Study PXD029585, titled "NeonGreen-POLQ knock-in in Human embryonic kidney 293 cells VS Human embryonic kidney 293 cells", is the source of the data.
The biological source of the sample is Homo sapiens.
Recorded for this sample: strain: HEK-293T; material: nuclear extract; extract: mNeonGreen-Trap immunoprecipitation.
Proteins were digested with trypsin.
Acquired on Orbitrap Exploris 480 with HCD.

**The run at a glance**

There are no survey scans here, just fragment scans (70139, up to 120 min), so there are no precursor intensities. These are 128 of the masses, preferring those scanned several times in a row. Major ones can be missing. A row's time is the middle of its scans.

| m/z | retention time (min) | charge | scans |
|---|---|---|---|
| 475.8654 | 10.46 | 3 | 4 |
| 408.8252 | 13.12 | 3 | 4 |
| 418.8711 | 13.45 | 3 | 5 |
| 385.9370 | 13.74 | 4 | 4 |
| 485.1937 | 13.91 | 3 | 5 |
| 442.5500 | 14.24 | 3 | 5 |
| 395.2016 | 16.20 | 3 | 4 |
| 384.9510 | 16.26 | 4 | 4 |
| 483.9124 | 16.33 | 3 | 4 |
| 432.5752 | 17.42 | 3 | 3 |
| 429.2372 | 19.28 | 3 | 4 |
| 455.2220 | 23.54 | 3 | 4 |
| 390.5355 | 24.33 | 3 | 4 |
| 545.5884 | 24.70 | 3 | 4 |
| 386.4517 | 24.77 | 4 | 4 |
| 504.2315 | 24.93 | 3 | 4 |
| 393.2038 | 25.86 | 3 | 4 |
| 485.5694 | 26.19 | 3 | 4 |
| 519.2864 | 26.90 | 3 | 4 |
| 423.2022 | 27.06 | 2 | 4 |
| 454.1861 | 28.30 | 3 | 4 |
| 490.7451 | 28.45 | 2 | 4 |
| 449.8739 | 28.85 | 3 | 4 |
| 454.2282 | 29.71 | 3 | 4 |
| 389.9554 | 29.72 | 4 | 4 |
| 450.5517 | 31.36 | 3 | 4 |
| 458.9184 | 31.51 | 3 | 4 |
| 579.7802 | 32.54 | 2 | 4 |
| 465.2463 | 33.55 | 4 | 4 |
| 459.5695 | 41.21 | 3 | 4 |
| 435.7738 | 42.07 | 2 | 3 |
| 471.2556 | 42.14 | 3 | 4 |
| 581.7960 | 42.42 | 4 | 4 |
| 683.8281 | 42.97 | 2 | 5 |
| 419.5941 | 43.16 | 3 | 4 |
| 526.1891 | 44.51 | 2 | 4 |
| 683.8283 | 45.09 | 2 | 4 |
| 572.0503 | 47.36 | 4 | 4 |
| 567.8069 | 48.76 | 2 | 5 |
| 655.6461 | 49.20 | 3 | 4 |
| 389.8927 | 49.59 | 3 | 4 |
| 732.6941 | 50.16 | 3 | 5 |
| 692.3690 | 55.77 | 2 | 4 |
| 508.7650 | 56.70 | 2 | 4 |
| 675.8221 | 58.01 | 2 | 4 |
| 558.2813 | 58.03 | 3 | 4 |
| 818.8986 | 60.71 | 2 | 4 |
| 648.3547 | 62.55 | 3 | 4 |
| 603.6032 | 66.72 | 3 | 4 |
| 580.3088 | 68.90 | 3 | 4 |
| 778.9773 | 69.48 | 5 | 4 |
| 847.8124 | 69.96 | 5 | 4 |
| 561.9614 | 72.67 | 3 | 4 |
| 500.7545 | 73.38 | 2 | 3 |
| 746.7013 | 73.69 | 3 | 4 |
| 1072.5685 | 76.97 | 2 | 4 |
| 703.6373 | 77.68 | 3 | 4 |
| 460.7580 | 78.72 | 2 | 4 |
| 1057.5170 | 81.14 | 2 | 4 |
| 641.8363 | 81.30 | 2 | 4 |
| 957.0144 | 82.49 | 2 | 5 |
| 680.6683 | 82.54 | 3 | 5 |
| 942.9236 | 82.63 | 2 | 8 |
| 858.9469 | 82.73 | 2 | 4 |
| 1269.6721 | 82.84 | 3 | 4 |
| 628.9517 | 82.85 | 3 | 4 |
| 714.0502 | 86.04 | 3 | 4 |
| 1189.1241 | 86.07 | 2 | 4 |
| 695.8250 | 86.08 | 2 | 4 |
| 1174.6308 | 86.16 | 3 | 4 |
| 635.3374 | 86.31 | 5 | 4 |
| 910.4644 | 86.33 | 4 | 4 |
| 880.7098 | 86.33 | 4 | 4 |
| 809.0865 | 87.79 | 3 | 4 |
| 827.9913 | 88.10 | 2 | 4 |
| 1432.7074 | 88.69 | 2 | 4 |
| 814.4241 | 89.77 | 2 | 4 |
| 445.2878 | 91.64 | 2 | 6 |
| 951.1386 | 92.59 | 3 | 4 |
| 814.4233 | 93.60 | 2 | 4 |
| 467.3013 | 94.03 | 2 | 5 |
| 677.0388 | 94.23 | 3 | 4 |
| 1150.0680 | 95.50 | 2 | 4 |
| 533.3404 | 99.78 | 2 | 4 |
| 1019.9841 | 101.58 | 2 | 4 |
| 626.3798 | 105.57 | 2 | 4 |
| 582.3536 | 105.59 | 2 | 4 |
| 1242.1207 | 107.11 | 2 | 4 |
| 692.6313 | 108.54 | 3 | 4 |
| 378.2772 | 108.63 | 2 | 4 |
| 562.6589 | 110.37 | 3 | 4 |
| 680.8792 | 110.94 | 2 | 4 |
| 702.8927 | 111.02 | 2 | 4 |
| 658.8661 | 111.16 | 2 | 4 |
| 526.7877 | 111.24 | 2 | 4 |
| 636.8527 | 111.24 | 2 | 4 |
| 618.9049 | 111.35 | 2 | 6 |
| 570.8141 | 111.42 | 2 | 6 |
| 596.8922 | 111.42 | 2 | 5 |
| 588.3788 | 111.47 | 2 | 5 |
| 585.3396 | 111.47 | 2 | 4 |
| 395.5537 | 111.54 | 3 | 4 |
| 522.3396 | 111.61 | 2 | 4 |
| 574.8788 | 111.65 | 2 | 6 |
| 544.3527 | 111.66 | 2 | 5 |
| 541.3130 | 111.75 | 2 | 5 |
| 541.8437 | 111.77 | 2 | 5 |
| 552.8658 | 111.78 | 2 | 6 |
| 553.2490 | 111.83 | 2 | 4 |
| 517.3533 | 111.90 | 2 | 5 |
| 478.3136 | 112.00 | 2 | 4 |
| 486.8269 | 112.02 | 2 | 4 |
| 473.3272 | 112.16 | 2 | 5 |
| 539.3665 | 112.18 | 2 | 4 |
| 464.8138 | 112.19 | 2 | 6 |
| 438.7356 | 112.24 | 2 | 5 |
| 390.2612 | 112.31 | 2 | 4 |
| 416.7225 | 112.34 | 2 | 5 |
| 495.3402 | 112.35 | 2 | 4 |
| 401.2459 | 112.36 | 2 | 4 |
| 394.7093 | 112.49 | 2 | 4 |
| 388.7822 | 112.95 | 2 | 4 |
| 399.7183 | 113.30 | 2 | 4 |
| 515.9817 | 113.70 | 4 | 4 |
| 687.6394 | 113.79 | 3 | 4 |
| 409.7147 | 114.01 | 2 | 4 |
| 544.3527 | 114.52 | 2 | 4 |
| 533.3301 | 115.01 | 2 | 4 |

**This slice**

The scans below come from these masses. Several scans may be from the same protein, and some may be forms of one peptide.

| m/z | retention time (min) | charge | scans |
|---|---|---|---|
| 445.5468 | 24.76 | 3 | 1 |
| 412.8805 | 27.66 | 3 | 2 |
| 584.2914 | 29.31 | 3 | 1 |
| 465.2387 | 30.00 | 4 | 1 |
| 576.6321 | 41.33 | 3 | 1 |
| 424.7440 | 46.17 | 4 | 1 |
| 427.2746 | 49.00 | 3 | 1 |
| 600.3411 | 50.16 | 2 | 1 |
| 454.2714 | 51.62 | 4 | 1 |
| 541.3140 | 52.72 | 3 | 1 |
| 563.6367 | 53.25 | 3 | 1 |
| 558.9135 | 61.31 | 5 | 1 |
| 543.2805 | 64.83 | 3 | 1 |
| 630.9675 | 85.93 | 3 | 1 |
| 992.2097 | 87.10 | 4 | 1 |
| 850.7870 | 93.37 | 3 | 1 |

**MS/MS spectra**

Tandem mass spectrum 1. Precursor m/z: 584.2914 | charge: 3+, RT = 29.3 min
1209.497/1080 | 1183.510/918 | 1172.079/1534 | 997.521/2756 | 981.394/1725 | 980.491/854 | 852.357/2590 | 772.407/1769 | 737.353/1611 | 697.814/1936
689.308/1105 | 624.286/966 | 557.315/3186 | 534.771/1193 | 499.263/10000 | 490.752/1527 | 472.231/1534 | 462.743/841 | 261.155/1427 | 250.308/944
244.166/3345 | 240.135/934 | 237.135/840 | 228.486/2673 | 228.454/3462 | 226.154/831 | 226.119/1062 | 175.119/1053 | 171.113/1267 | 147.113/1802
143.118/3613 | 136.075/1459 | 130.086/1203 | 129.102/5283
Peak labels: 147.11 [y1 +K] | 244.17 [y2 +P] | 852.36 [b7] | 981.39 [b8 +E] | 1209.50 [b10 +VE] | 697.81 [b12(2+) +KG] | 129.10 [y1-H2O] | 130.09 [y1-NH3] | 226.15 [y2-H2O] | 997.52 [y9-NH3] | 499.26 [y9-NH3(2+)] | 689.31 [b12-NH3(2+)] | 143.12 [internal-GI-CO] | 171.11 [internal-GI] | 136.08 [imm. Y]
What it could be: {"YRSDSQDEVEKGIPK": "90%"}

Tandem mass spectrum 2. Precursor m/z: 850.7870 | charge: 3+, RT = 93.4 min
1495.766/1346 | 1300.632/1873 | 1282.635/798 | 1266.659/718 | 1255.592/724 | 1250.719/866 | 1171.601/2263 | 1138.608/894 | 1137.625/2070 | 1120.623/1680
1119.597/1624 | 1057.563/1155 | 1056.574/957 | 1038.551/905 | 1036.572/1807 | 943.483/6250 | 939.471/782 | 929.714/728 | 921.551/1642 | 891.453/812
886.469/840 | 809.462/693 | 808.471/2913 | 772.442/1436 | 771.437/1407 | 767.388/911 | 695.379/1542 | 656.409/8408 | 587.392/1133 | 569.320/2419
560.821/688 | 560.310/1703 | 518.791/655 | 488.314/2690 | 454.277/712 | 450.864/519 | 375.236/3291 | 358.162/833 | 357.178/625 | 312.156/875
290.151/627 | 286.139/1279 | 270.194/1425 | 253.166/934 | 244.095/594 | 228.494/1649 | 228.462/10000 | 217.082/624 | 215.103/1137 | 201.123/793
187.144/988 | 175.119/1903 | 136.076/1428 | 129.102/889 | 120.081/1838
Peak labels: 175.12 [y1 +R] | 375.24 [y3 +SL] | 488.31 [y4 +L] | 656.41 [y6 +PA] | 771.44 [y7 +D] | 886.47 [y8 +D] | 943.48 [y9 +G] | 1056.57 [y10 +L] | 1171.60 [y11 +D] | 1300.63 [y12 +E] | 270.19 [b2 +LR] | 454.28 [b4 +PS] | 695.38 [b7 +PGS] | 808.47 [b8 +L] | 921.55 [b9 +L] | 1036.57 [b10 +D] | 518.79 [b10(2+)] | 1137.63 [b11 +T] | 569.32 [b11(2+)] | 1250.72 [b12 +I] | 1038.55 [y10-H2O] | 1282.64 [y12-H2O] | 253.17 [b2-NH3] | 1119.60 [b11-H2O] | 560.31 [b11-H2O(2+)] | 939.47 [b18-NH3(2+)] | 201.12 [internal-SL] | 217.08 [internal-DT] | 286.14 [internal-DLG] | 358.16 [internal-IED]
What it could be: {"LRPSPGSLLDTIEDLGDDPALSLR": "99%"}

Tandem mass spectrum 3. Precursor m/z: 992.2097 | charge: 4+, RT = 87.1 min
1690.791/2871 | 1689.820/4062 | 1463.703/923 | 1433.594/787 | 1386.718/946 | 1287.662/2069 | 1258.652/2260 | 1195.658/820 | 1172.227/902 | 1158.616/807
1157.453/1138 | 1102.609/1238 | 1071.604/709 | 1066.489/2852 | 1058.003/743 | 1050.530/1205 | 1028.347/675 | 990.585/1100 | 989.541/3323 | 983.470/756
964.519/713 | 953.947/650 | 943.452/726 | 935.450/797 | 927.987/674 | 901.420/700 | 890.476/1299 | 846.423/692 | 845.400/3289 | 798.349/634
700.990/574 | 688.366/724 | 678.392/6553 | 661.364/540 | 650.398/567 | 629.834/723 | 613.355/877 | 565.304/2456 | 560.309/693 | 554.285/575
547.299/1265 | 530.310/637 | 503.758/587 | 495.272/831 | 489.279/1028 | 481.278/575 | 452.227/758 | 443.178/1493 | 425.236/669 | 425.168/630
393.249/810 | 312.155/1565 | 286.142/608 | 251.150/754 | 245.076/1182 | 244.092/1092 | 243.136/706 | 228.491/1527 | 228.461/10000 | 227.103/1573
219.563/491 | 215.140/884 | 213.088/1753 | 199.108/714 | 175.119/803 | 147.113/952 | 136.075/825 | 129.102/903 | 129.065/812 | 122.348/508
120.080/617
Peak labels: 147.11 [y1 +K] | 393.25 [y3 +FV] | 530.31 [y4 +H] | 1050.53 [y8] | 1463.70 [y12] | 1689.82 [y14 +PE] | 845.40 [y14(2+)] | 1066.49 [y18(2+)] | 251.15 [b2 +LH] | 452.23 [b4 +NS] | 565.30 [b5 +I] | 678.39 [b6 +I] | 890.48 [b8 +PD] | 989.54 [b9 +V] | 495.27 [b9(2+)] | 1102.61 [b10 +L] | 129.10 [y1-H2O] | 901.42 [y15-NH3(2+)] | 547.30 [b5-H2O] | 661.36 [b6-NH3] | 650.40 [a6] | 312.16 [internal-PDV] | 425.24 [internal-IPDV] | 443.18 [internal-PESE] | 554.29 [internal-PDVLE] | 120.08 [imm. F] | 136.08 [imm. Y]
What it could be: {"LHNSIIPDVLEEDEDDPESEPEGQDIDELYHFVK": "90%"}

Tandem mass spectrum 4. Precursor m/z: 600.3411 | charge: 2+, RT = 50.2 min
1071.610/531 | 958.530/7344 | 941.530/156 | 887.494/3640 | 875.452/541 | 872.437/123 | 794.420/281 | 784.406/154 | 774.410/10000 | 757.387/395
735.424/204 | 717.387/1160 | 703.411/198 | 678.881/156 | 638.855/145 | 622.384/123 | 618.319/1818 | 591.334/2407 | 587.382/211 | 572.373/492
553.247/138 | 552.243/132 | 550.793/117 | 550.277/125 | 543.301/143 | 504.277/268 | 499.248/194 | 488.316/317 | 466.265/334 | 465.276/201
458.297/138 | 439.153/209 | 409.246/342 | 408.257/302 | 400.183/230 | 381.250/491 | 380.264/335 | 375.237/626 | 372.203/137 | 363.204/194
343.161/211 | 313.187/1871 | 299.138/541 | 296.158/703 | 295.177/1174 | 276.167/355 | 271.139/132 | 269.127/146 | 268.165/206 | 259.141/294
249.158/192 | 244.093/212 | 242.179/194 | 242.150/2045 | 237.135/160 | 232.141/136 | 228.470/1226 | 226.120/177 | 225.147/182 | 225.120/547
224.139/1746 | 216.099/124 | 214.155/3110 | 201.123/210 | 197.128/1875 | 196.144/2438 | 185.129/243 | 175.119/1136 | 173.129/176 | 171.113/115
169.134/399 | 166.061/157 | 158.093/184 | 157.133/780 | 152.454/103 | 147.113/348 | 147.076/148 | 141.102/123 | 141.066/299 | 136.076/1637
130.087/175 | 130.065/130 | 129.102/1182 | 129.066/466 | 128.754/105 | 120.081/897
Peak labels: 175.12 [y1 +R] | 276.17 [y2 +T] | 375.24 [y3 +V] | 504.28 [y4 +E] | 618.32 [y5 +N] | 717.39 [y6 +V] | 774.41 [y7 +G] | 887.49 [y8 +I] | 958.53 [y9 +A] | 1071.61 [y10 +L] | 242.15 [b2 +QL] | 313.19 [b3 +A] | 158.09 [y1-NH3] | 259.14 [y2-NH3] | 757.39 [y7-NH3] | 224.14 [b2-H2O] | 295.18 [b3-H2O] | 296.16 [b3-NH3] | 408.26 [b4-H2O] | 409.25 [b4-NH3] | 466.27 [b5-NH3] | 214.16 [a2] | 591.33 [p-H2O(2+)] | 157.13 [internal-LA-CO] | 171.11 [internal-IG] | 173.13 [internal-VT-CO] | 185.13 [internal-LA] | 201.12 [internal-VT] | 216.10 [internal-NE-CO] | 244.09 [internal-NE] | 271.14 [internal-GVN] | 343.16 [internal-VNE] | 400.18 [internal-GVNE]
What it could be: {"QLAIGVNEVTR": "99%"}

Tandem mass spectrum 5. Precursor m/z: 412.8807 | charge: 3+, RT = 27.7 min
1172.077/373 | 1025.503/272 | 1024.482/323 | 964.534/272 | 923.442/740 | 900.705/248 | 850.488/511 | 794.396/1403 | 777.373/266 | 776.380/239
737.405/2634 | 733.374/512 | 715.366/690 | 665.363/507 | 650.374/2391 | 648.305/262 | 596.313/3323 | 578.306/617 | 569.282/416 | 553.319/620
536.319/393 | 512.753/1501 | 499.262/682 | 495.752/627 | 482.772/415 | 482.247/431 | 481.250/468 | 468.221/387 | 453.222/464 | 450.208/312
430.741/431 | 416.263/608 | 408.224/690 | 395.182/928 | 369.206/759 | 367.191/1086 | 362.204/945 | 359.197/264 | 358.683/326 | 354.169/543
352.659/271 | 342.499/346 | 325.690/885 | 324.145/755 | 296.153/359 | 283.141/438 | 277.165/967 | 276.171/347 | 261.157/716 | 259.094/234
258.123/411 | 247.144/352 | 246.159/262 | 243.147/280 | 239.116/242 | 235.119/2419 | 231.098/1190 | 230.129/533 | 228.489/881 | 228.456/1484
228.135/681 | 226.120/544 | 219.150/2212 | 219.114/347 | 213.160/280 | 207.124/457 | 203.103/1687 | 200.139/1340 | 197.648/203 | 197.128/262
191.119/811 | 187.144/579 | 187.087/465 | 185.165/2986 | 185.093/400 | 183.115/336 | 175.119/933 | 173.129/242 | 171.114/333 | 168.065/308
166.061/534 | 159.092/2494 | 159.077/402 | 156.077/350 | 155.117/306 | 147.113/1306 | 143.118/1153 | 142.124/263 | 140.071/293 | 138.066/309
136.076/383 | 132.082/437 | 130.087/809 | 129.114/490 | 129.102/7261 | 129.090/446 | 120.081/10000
Peak labels: 147.11 [y1 +K] | 261.16 [y2 +N] | 362.20 [y3 +T] | 499.26 [y4 +H] | 596.31 [y5 +P] | 733.37 [y6 +H] | 367.19 [y6(2+)] | 495.75 [y8(2+) +AW] | 569.28 [y9(2+) +F] | 247.14 [b2 +VF] | 129.10 [y1-H2O] | 130.09 [y1-NH3] | 243.15 [y2-H2O] | 481.25 [y4-H2O] | 578.31 [y5-H2O] | 715.37 [y6-H2O] | 358.68 [y6-NH3(2+)] | 219.15 [a2] | 395.18 [internal-AWH] | 450.21 [internal-PHTN] | 120.08 [imm. F] | 159.09 [imm. W]
What it could be: {"VFAWHPHTNK": "99%"}

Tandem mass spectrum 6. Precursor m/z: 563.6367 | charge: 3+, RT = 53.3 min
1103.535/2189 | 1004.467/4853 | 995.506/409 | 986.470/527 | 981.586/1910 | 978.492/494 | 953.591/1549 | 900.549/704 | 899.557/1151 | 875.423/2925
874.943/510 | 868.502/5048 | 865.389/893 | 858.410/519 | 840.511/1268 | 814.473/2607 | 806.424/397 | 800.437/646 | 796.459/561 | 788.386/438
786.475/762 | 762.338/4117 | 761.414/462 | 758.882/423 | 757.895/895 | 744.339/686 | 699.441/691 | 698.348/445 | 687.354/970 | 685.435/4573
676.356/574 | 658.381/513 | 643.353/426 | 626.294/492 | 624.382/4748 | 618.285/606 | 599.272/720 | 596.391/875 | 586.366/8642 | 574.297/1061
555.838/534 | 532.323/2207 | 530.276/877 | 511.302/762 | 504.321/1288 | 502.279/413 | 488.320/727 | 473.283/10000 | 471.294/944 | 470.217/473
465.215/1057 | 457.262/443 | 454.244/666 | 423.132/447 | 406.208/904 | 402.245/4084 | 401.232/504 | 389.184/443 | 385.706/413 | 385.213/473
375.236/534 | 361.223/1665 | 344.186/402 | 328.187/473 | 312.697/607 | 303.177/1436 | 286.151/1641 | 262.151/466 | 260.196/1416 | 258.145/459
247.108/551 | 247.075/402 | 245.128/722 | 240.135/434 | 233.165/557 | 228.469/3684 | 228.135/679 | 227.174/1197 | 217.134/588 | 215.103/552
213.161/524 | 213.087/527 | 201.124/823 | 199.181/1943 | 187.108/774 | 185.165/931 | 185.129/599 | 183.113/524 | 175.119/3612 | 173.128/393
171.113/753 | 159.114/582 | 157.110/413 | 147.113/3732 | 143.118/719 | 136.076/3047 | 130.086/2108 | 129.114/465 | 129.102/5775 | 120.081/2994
Peak labels: 175.12 [y1 +R] | 303.18 [y2 +Q] | 402.25 [y3 +V] | 473.28 [y4 +A] | 586.37 [y5 +L] | 685.44 [y6 +V] | 814.47 [y7 +E] | 406.21 [b3 +KYN] | 618.29 [b5 +PD] | 762.34 [b7 +SG] | 875.42 [b8 +L] | 1004.47 [b9 +E] | 1103.54 [b10 +V] | 757.90 [b14(2+)] | 157.11 [y1-H2O] | 286.15 [y2-NH3] | 796.46 [y7-H2O] | 389.18 [b3-NH3] | 143.12 [internal-GL-CO] | 171.11 [internal-GL] | 185.13 [internal-LA] | 185.17 [internal-VL-CO] | 213.09 [internal-PD] | 213.16 [internal-VL] | 228.14 [internal-VQ] | 240.14 [internal-SGL-H2O] | 258.15 [internal-SGL] | 129.11 [imm. R] | 136.08 [imm. Y]
What it could be: {"KYNPDSGLEVLAVQR": "99%"}
Probable second peptide in the scan: RVPTGLPFIK/2 at m/z 564.35, with 147.11 [y1] | 260.20 [y2] | 504.32 [y4] | 511.30 [b5] | 624.38 [b6] | 868.50 [b8] | 981.59 [b9]

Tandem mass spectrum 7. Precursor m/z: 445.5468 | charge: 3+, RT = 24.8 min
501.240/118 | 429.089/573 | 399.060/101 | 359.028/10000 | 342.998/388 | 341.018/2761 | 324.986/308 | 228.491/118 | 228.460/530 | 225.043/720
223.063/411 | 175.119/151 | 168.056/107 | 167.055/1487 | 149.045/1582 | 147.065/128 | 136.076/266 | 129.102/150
Peak labels: 175.12 [y1 +R] | 501.24 [b4] | 136.08 [imm. Y]
What it could be: {"RSEQLMDYHR": "60%"}

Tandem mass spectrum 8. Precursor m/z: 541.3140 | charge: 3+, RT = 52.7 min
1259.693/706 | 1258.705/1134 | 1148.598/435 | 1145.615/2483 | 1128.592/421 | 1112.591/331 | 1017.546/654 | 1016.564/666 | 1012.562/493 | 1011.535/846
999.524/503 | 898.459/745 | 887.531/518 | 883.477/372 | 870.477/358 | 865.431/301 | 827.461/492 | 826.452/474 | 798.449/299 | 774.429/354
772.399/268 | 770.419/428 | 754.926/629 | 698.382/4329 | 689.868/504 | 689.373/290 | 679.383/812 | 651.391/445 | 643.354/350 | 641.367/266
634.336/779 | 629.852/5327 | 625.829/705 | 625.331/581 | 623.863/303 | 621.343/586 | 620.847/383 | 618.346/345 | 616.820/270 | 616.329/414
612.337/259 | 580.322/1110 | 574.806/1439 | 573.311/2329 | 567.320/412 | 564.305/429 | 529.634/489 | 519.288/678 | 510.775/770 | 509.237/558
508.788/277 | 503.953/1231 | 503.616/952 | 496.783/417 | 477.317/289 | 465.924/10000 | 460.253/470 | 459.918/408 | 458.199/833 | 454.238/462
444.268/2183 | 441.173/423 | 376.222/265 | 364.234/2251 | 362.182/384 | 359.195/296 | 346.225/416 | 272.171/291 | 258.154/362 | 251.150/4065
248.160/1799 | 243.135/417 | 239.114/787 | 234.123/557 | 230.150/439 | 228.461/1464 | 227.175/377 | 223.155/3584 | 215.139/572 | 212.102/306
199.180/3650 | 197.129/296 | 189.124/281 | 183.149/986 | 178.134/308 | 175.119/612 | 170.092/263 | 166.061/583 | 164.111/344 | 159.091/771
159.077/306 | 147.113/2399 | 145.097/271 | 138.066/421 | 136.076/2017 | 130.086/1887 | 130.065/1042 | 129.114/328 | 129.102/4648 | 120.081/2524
Peak labels: 147.11 [y1 +K] | 248.16 [y2 +T] | 376.22 [y3 +Q] | 618.35 [y5 +EL] | 887.53 [y7 +LR] | 444.27 [y7(2+)] | 1016.56 [y8 +E] | 508.79 [y8(2+)] | 1145.62 [y9 +E] | 573.31 [y9(2+)] | 1258.71 [y10 +I] | 629.85 [y10(2+)] | 698.38 [y11(2+) +H] | 465.92 [y11(3+)] | 754.93 [y12(2+) +L] | 503.62 [y12(3+)] | 227.18 [b2 +LL] | 364.23 [b3 +H] | 477.32 [b4 +I] | 567.32 [b9(2+)] | 623.86 [b10(2+) +L] | 129.10 [y1-H2O] | 130.09 [y1-NH3] | 230.15 [y2-H2O] | 359.20 [y3-NH3] | 1128.59 [y9-NH3] | 564.31 [y9-H2O(2+)] | 620.85 [y10-H2O(2+)] | 621.34 [y10-NH3(2+)] | 689.37 [y11-H2O(2+)] | 689.87 [y11-NH3(2+)] | 346.23 [b3-H2O] | 679.38 [b11-NH3(2+)] | 199.18 [a2] | 509.24 [internal-HIEE] | 129.11 [imm. R] | 503.95 [y12(3+) iso1]
What it could be: {"LLHIEELRELQTK": "99%"}

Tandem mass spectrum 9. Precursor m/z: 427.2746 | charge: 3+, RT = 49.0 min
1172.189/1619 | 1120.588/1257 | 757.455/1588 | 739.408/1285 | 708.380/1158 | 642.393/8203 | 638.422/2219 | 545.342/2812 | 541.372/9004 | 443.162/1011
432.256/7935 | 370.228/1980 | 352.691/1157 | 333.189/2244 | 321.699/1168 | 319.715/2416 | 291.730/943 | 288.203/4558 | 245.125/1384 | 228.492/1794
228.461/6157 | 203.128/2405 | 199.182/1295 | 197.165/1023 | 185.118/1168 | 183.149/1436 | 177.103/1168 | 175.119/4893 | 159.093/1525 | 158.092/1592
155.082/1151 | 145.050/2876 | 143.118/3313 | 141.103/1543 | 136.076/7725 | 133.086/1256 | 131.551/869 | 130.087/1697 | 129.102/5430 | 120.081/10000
Peak labels: 175.12 [y1 +R] | 333.19 [y3 +AS] | 432.26 [y4 +V] | 545.34 [y5 +I] | 642.39 [y6 +P] | 321.70 [y6(2+)] | 370.23 [y7(2+) +P] | 541.37 [b5] | 638.42 [b6 +P] | 319.72 [b6(2+)] | 158.09 [y1-NH3] | 245.13 [y2-NH3]
What it could be: {"KTVVLPPIVASR": "99%"}

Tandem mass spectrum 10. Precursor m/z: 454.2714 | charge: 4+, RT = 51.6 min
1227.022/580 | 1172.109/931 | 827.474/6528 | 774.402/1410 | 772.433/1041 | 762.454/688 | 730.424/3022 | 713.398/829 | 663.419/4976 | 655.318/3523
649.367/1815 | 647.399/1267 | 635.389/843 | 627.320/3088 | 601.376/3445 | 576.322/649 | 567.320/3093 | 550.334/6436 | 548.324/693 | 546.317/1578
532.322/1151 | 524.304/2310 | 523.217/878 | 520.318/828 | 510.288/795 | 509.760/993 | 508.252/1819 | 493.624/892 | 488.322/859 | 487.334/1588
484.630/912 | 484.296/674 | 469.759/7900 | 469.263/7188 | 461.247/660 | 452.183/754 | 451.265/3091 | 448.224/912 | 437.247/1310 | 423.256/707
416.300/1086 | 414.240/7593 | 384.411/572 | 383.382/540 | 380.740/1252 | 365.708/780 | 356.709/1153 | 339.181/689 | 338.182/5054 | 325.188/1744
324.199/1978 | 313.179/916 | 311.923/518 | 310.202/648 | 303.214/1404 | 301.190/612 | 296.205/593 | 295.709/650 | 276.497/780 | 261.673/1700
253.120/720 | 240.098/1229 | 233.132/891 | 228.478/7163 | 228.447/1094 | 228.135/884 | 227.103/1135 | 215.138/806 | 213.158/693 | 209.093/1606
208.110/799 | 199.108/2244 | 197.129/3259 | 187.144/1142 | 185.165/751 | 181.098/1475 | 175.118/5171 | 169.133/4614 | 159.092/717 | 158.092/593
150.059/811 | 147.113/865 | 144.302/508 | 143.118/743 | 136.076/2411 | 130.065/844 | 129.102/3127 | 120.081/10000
Peak labels: 175.12 [y1 +R] | 303.21 [y2 +K] | 416.30 [y3 +L] | 487.33 [y4 +A] | 601.38 [y5 +N] | 301.19 [y5(2+)] | 730.42 [y6 +E] | 827.47 [y7 +P] | 414.24 [y7(2+)] | 276.50 [y7(3+)] | 338.18 [b3 +ISH] | 451.27 [b4 +L] | 550.33 [b5 +V] | 663.42 [b6 +L] | 380.74 [b7(2+) +P] | 158.09 [y1-NH3] | 713.40 [y6-NH3] | 356.71 [y6-H2O(2+)] | 469.26 [y8-H2O(2+)] | 469.76 [y8-NH3(2+)] | 567.32 [y10-H2O(2+)] | 532.32 [b5-H2O] | 169.13 [internal-PV-CO] | 185.17 [internal-LV-CO] | 197.13 [internal-PV] | 199.11 [internal-PE-CO] | 209.09 [internal-PE-H2O] | 213.16 [internal-LV] | 227.10 [internal-PE] | 228.14 [internal-VQ] | 325.19 [internal-PVQ] | 437.25 [internal-SHLV]
What it could be: {"ISHLVLPVQPENALKR": "99%"}

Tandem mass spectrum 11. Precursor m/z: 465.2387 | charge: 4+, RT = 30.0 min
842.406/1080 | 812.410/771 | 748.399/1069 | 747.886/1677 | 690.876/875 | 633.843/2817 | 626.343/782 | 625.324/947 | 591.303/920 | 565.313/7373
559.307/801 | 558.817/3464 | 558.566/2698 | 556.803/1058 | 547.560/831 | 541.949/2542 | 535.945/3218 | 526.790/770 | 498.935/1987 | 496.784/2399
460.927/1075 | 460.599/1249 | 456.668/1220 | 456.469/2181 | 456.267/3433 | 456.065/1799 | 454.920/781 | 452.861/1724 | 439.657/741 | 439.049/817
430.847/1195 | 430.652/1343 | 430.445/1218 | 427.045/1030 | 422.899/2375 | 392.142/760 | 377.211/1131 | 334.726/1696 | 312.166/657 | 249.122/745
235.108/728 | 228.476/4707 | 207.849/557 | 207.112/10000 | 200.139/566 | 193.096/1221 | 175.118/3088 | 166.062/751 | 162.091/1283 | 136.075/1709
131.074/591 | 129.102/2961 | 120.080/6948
Peak labels: 175.12 [y1 +R] | 496.78 [y7(2+)] | 565.31 [y8(2+) +H] | 377.21 [y8(3+)] | 633.84 [y9(2+) +H] | 422.90 [y9(3+)] | 460.60 [y10(3+) +I] | 747.89 [y11(2+) +D] | 498.94 [y11(3+)] | 812.41 [y12(2+) +E] | 541.95 [y12(3+)] | 235.11 [b2 +SF] | 842.41 [b13(2+)] | 200.14 [y3-NH3(2+)] | 556.80 [y8-NH3(2+)] | 625.32 [y9-NH3(2+)] | 207.11 [a2] | 392.14 [internal-FED] | 120.08 [imm. F] | 136.08 [imm. Y]
What it could be: {"SFEDIHHYREQIKR": "99%"}

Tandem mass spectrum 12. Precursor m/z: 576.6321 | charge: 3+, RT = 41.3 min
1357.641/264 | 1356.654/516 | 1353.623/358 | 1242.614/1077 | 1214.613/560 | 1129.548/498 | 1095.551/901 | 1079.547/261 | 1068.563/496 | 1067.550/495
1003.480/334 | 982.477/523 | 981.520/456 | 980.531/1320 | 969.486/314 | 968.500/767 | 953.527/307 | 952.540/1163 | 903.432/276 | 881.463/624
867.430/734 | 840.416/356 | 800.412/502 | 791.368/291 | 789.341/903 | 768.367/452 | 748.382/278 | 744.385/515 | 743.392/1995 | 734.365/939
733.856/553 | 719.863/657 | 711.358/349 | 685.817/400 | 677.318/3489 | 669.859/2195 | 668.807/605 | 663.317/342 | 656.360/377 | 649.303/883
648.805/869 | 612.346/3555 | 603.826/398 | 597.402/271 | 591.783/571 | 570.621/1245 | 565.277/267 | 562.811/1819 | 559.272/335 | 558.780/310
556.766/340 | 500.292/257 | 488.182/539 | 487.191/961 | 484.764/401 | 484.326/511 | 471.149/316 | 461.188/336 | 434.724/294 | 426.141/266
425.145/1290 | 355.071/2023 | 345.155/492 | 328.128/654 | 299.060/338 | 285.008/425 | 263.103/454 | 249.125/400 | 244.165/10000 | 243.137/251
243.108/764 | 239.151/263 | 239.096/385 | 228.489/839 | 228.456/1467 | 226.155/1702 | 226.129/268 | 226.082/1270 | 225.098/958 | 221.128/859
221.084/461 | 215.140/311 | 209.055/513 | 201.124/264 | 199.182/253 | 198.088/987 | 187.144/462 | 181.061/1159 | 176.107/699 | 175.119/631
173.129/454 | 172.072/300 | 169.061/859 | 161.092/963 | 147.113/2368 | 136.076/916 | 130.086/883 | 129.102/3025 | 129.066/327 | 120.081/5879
Peak labels: 147.11 [y1 +K] | 244.17 [y2 +P] | 656.36 [y7] | 743.39 [y8 +S] | 968.50 [y10 +PQ] | 484.76 [y10(2+)] | 562.81 [y11(2+) +R] | 612.35 [y12(2+) +V] | 669.86 [y13(2+) +D] | 800.41 [y15(2+) +NF] | 243.11 [b2 +QN] | 1129.55 [b10] | 565.28 [b10(2+)] | 129.10 [y1-H2O] | 130.09 [y1-NH3] | 226.16 [y2-H2O] | 603.83 [y12-NH3(2+)] | 225.10 [b2-H2O] | 226.08 [b2-NH3] | 487.19 [b4-H2O] | 488.18 [b4-NH3] | 556.77 [b10-NH3(2+)] | 591.78 [b11-H2O(2+)] | 648.81 [b12-H2O(2+)] | 649.30 [b12-NH3(2+)] | 1353.62 [b13-H2O] | 677.32 [b13-H2O(2+)] | 733.86 [b14-H2O(2+)] | 734.37 [b14-NH3(2+)] | 570.62 [p-H2O(3+)] | 129.07 [internal-GA] | 172.07 [internal-NG] | 263.10 [internal-FD] | 120.08 [imm. F]
What it could be: {"QNFDVRPQSGANGLPK": "99%"}

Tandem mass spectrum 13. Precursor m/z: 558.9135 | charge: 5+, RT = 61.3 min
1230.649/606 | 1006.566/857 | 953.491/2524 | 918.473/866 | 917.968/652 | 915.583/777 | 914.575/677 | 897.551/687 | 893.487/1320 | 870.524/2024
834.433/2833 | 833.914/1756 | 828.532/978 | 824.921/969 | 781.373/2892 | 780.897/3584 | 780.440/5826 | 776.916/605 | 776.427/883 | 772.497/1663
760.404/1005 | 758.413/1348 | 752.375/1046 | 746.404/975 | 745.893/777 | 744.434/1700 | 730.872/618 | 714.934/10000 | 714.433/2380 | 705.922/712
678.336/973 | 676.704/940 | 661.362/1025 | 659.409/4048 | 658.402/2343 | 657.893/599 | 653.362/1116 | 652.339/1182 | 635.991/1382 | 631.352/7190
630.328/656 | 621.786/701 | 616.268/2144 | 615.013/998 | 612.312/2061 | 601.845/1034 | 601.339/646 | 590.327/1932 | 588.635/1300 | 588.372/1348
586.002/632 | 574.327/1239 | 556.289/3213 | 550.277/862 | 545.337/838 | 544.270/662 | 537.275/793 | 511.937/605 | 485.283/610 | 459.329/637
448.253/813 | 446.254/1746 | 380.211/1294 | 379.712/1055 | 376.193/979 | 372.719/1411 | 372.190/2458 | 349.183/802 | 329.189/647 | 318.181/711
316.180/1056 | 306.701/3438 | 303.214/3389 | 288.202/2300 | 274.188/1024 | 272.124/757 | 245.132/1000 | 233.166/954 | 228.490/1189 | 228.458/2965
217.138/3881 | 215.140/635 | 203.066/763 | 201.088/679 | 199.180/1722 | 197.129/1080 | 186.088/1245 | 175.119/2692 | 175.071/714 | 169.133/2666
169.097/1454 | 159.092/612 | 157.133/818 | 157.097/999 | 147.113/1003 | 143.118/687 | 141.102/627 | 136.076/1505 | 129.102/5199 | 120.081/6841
Peak labels: 147.11 [y1 +K] | 459.33 [y4 +ALK] | 588.37 [y5 +E] | 659.41 [y6 +A] | 772.50 [y7 +I] | 616.27 [b5] | 556.29 [b15(3+)] | 588.64 [b16(3+) +P] | 917.97 [b17(2+) +A] | 612.31 [b17(3+)] | 953.49 [b18(2+) +A] | 635.99 [b18(3+)] | 129.10 [y1-H2O] | 824.92 [b15-H2O(2+)] | 918.47 [b17(2+) iso1]
What it could be: {"RSEQDVKPKPVDATDPAALIAEALKK": "90%"}

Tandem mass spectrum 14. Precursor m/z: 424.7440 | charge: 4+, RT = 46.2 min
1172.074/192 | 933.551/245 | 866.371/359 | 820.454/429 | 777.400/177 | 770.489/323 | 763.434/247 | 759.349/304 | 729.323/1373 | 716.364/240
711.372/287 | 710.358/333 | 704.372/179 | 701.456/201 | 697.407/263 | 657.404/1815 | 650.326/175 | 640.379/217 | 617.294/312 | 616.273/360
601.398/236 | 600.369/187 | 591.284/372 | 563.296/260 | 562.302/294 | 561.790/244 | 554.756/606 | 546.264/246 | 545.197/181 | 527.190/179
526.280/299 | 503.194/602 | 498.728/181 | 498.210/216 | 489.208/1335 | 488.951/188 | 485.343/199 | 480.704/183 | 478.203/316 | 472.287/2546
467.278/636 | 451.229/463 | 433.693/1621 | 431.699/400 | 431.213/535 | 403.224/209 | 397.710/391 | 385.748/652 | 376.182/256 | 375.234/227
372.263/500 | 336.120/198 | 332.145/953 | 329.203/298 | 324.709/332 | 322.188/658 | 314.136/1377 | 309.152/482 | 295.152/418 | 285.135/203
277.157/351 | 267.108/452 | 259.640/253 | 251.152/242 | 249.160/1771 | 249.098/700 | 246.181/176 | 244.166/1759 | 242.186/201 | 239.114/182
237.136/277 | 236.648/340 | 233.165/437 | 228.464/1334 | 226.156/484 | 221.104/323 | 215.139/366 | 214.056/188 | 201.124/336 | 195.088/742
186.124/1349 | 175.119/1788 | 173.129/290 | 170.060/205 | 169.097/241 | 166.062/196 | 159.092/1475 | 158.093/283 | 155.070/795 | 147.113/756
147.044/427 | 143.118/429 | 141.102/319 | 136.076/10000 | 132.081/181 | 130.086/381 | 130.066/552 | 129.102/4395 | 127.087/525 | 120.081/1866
Peak labels: 175.12 [y1 +R] | 375.23 [y3 +SL] | 472.29 [y4 +P] | 236.65 [y4(2+)] | 657.40 [y6 +GK] | 329.20 [y6(2+)] | 770.49 [y7 +I] | 385.75 [y7(2+)] | 933.55 [y8 +Y] | 467.28 [y8(2+)] | 650.33 [b6] | 158.09 [y1-NH3] | 640.38 [y6-NH3] | 186.12 [a2] | 136.08 [imm. Y]
What it could be: {"NVEHGIIYIGKPSLR": "99%"}

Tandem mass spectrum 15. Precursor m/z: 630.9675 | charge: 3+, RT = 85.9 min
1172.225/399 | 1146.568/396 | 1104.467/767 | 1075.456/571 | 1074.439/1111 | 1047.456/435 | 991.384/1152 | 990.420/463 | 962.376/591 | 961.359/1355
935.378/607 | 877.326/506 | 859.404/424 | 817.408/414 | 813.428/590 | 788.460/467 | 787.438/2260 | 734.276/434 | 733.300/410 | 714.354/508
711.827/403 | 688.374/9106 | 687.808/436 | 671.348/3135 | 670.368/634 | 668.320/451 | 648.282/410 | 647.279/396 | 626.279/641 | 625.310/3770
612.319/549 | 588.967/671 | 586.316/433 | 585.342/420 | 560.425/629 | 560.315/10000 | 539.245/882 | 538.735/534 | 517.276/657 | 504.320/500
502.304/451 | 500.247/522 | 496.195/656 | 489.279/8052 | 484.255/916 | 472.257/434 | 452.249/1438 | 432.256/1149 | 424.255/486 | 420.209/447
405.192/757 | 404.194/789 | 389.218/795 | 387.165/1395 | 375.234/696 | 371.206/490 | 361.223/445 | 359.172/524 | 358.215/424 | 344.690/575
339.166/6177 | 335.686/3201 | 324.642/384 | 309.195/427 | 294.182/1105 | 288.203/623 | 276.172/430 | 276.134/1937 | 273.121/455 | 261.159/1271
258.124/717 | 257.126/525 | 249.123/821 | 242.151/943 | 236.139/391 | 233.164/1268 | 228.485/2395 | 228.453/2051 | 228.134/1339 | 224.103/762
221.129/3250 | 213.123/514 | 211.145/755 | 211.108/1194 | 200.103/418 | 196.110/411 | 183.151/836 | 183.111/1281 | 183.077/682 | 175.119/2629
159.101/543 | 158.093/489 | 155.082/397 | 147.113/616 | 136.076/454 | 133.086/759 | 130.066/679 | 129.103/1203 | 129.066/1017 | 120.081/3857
Peak labels: none made
What it could be: unassigned

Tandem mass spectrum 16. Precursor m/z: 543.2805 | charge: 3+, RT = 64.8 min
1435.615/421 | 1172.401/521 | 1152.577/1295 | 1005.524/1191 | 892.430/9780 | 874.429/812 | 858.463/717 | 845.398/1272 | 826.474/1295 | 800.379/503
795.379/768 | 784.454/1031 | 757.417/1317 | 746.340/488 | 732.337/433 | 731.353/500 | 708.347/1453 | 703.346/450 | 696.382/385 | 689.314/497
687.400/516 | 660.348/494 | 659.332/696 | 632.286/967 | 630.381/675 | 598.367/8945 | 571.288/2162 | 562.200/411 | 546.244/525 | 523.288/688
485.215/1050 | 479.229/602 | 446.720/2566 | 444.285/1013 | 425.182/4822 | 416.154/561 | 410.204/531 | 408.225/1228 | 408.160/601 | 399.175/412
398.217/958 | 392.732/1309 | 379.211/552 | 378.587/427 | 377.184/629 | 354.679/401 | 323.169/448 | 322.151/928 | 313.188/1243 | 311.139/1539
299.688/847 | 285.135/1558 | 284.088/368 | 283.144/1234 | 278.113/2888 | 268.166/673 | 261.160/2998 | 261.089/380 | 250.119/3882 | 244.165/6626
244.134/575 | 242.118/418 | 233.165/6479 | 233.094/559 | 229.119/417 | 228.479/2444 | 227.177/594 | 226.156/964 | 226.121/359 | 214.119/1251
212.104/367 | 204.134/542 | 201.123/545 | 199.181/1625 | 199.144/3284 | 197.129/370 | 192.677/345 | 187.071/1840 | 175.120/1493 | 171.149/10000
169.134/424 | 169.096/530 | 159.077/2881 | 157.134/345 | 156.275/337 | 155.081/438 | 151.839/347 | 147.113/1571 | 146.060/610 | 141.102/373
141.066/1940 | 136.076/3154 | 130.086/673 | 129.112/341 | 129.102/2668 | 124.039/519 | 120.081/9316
Peak labels: 147.11 [y1 +K] | 204.13 [y2 +G] | 261.16 [y3 +G] | 408.23 [y4 +F] | 571.29 [y5 +Y] | 708.35 [y6 +H] | 354.68 [y6(2+)] | 795.38 [y7 +S] | 892.43 [y8 +P] | 446.72 [y8(2+)] | 1005.52 [y9 +I] | 1152.58 [y10 +F] | 199.14 [b2 +VV] | 313.19 [b3 +N] | 129.10 [y1-H2O] | 130.09 [y1-NH3] | 244.13 [y3-NH3] | 874.43 [y8-H2O] | 171.15 [a2] | 322.15 [internal-PSH] | 377.18 [internal-VNY] | 425.18 [internal-NYF] | 485.22 [internal-PSHY] | 632.29 [internal-PSHYF] | 120.08 [imm. F] | 136.08 [imm. Y]
What it could be: {"VVNYFIPSHYFGGK": "99%"}

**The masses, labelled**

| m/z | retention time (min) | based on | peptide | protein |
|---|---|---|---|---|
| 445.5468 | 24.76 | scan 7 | RSEQLMDYHR (uncertain) | CFAP97, if the peptide is right |
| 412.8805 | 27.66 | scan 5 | VFAWHPHTNK | AAAS |
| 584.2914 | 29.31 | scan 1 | YRSDSQDEVEKGIPK | MTFR1 |
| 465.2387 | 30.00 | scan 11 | SFEDIHHYREQIKR | KRAS (or a close relative) |
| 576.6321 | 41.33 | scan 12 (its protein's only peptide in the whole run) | QNFDVRPQSGANGLPK | ARLN (rests on one peptide) |
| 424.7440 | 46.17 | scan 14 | NVEHGIIYIGKPSLR | MICU2 |
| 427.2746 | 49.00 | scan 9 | KTVVLPPIVASR | ZC3H11A |
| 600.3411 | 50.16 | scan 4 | QLAIGVNEVTR | RPP38 |
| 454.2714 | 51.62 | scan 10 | ISHLVLPVQPENALKR | TOR1AIP1 |
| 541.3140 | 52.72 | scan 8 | LLHIEELRELQTK | RTRAF |
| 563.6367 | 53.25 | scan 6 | KYNPDSGLEVLAVQR | DHX33 |
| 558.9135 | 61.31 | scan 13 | RSEQDVKPKPVDATDPAALIAEALKK | MTFR1 |
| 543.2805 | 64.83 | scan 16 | VVNYFIPSHYFGGK | SHPRH |
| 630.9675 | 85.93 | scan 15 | not assigned | - |
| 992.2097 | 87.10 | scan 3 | LHNSIIPDVLEEDEDDPESEPEGQDIDELYHFVK | SHPRH |
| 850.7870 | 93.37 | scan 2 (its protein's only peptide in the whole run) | LRPSPGSLLDTIEDLGDDPALSLR | REEP2 (rests on one peptide) |

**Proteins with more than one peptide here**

- Scans 1 and 13: 2 peptides of Mitochondrial fission regulator 1 (MTFR1, Q15390). These scans cover residues 255-280 and 286-300 of its 333 residues.
- Scans 3 and 16: 2 peptides of E3 ubiquitin-protein ligase SHPRH (SHPRH, Q149N8). These scans cover residues 248-281 and 407-420 of its 1683 residues.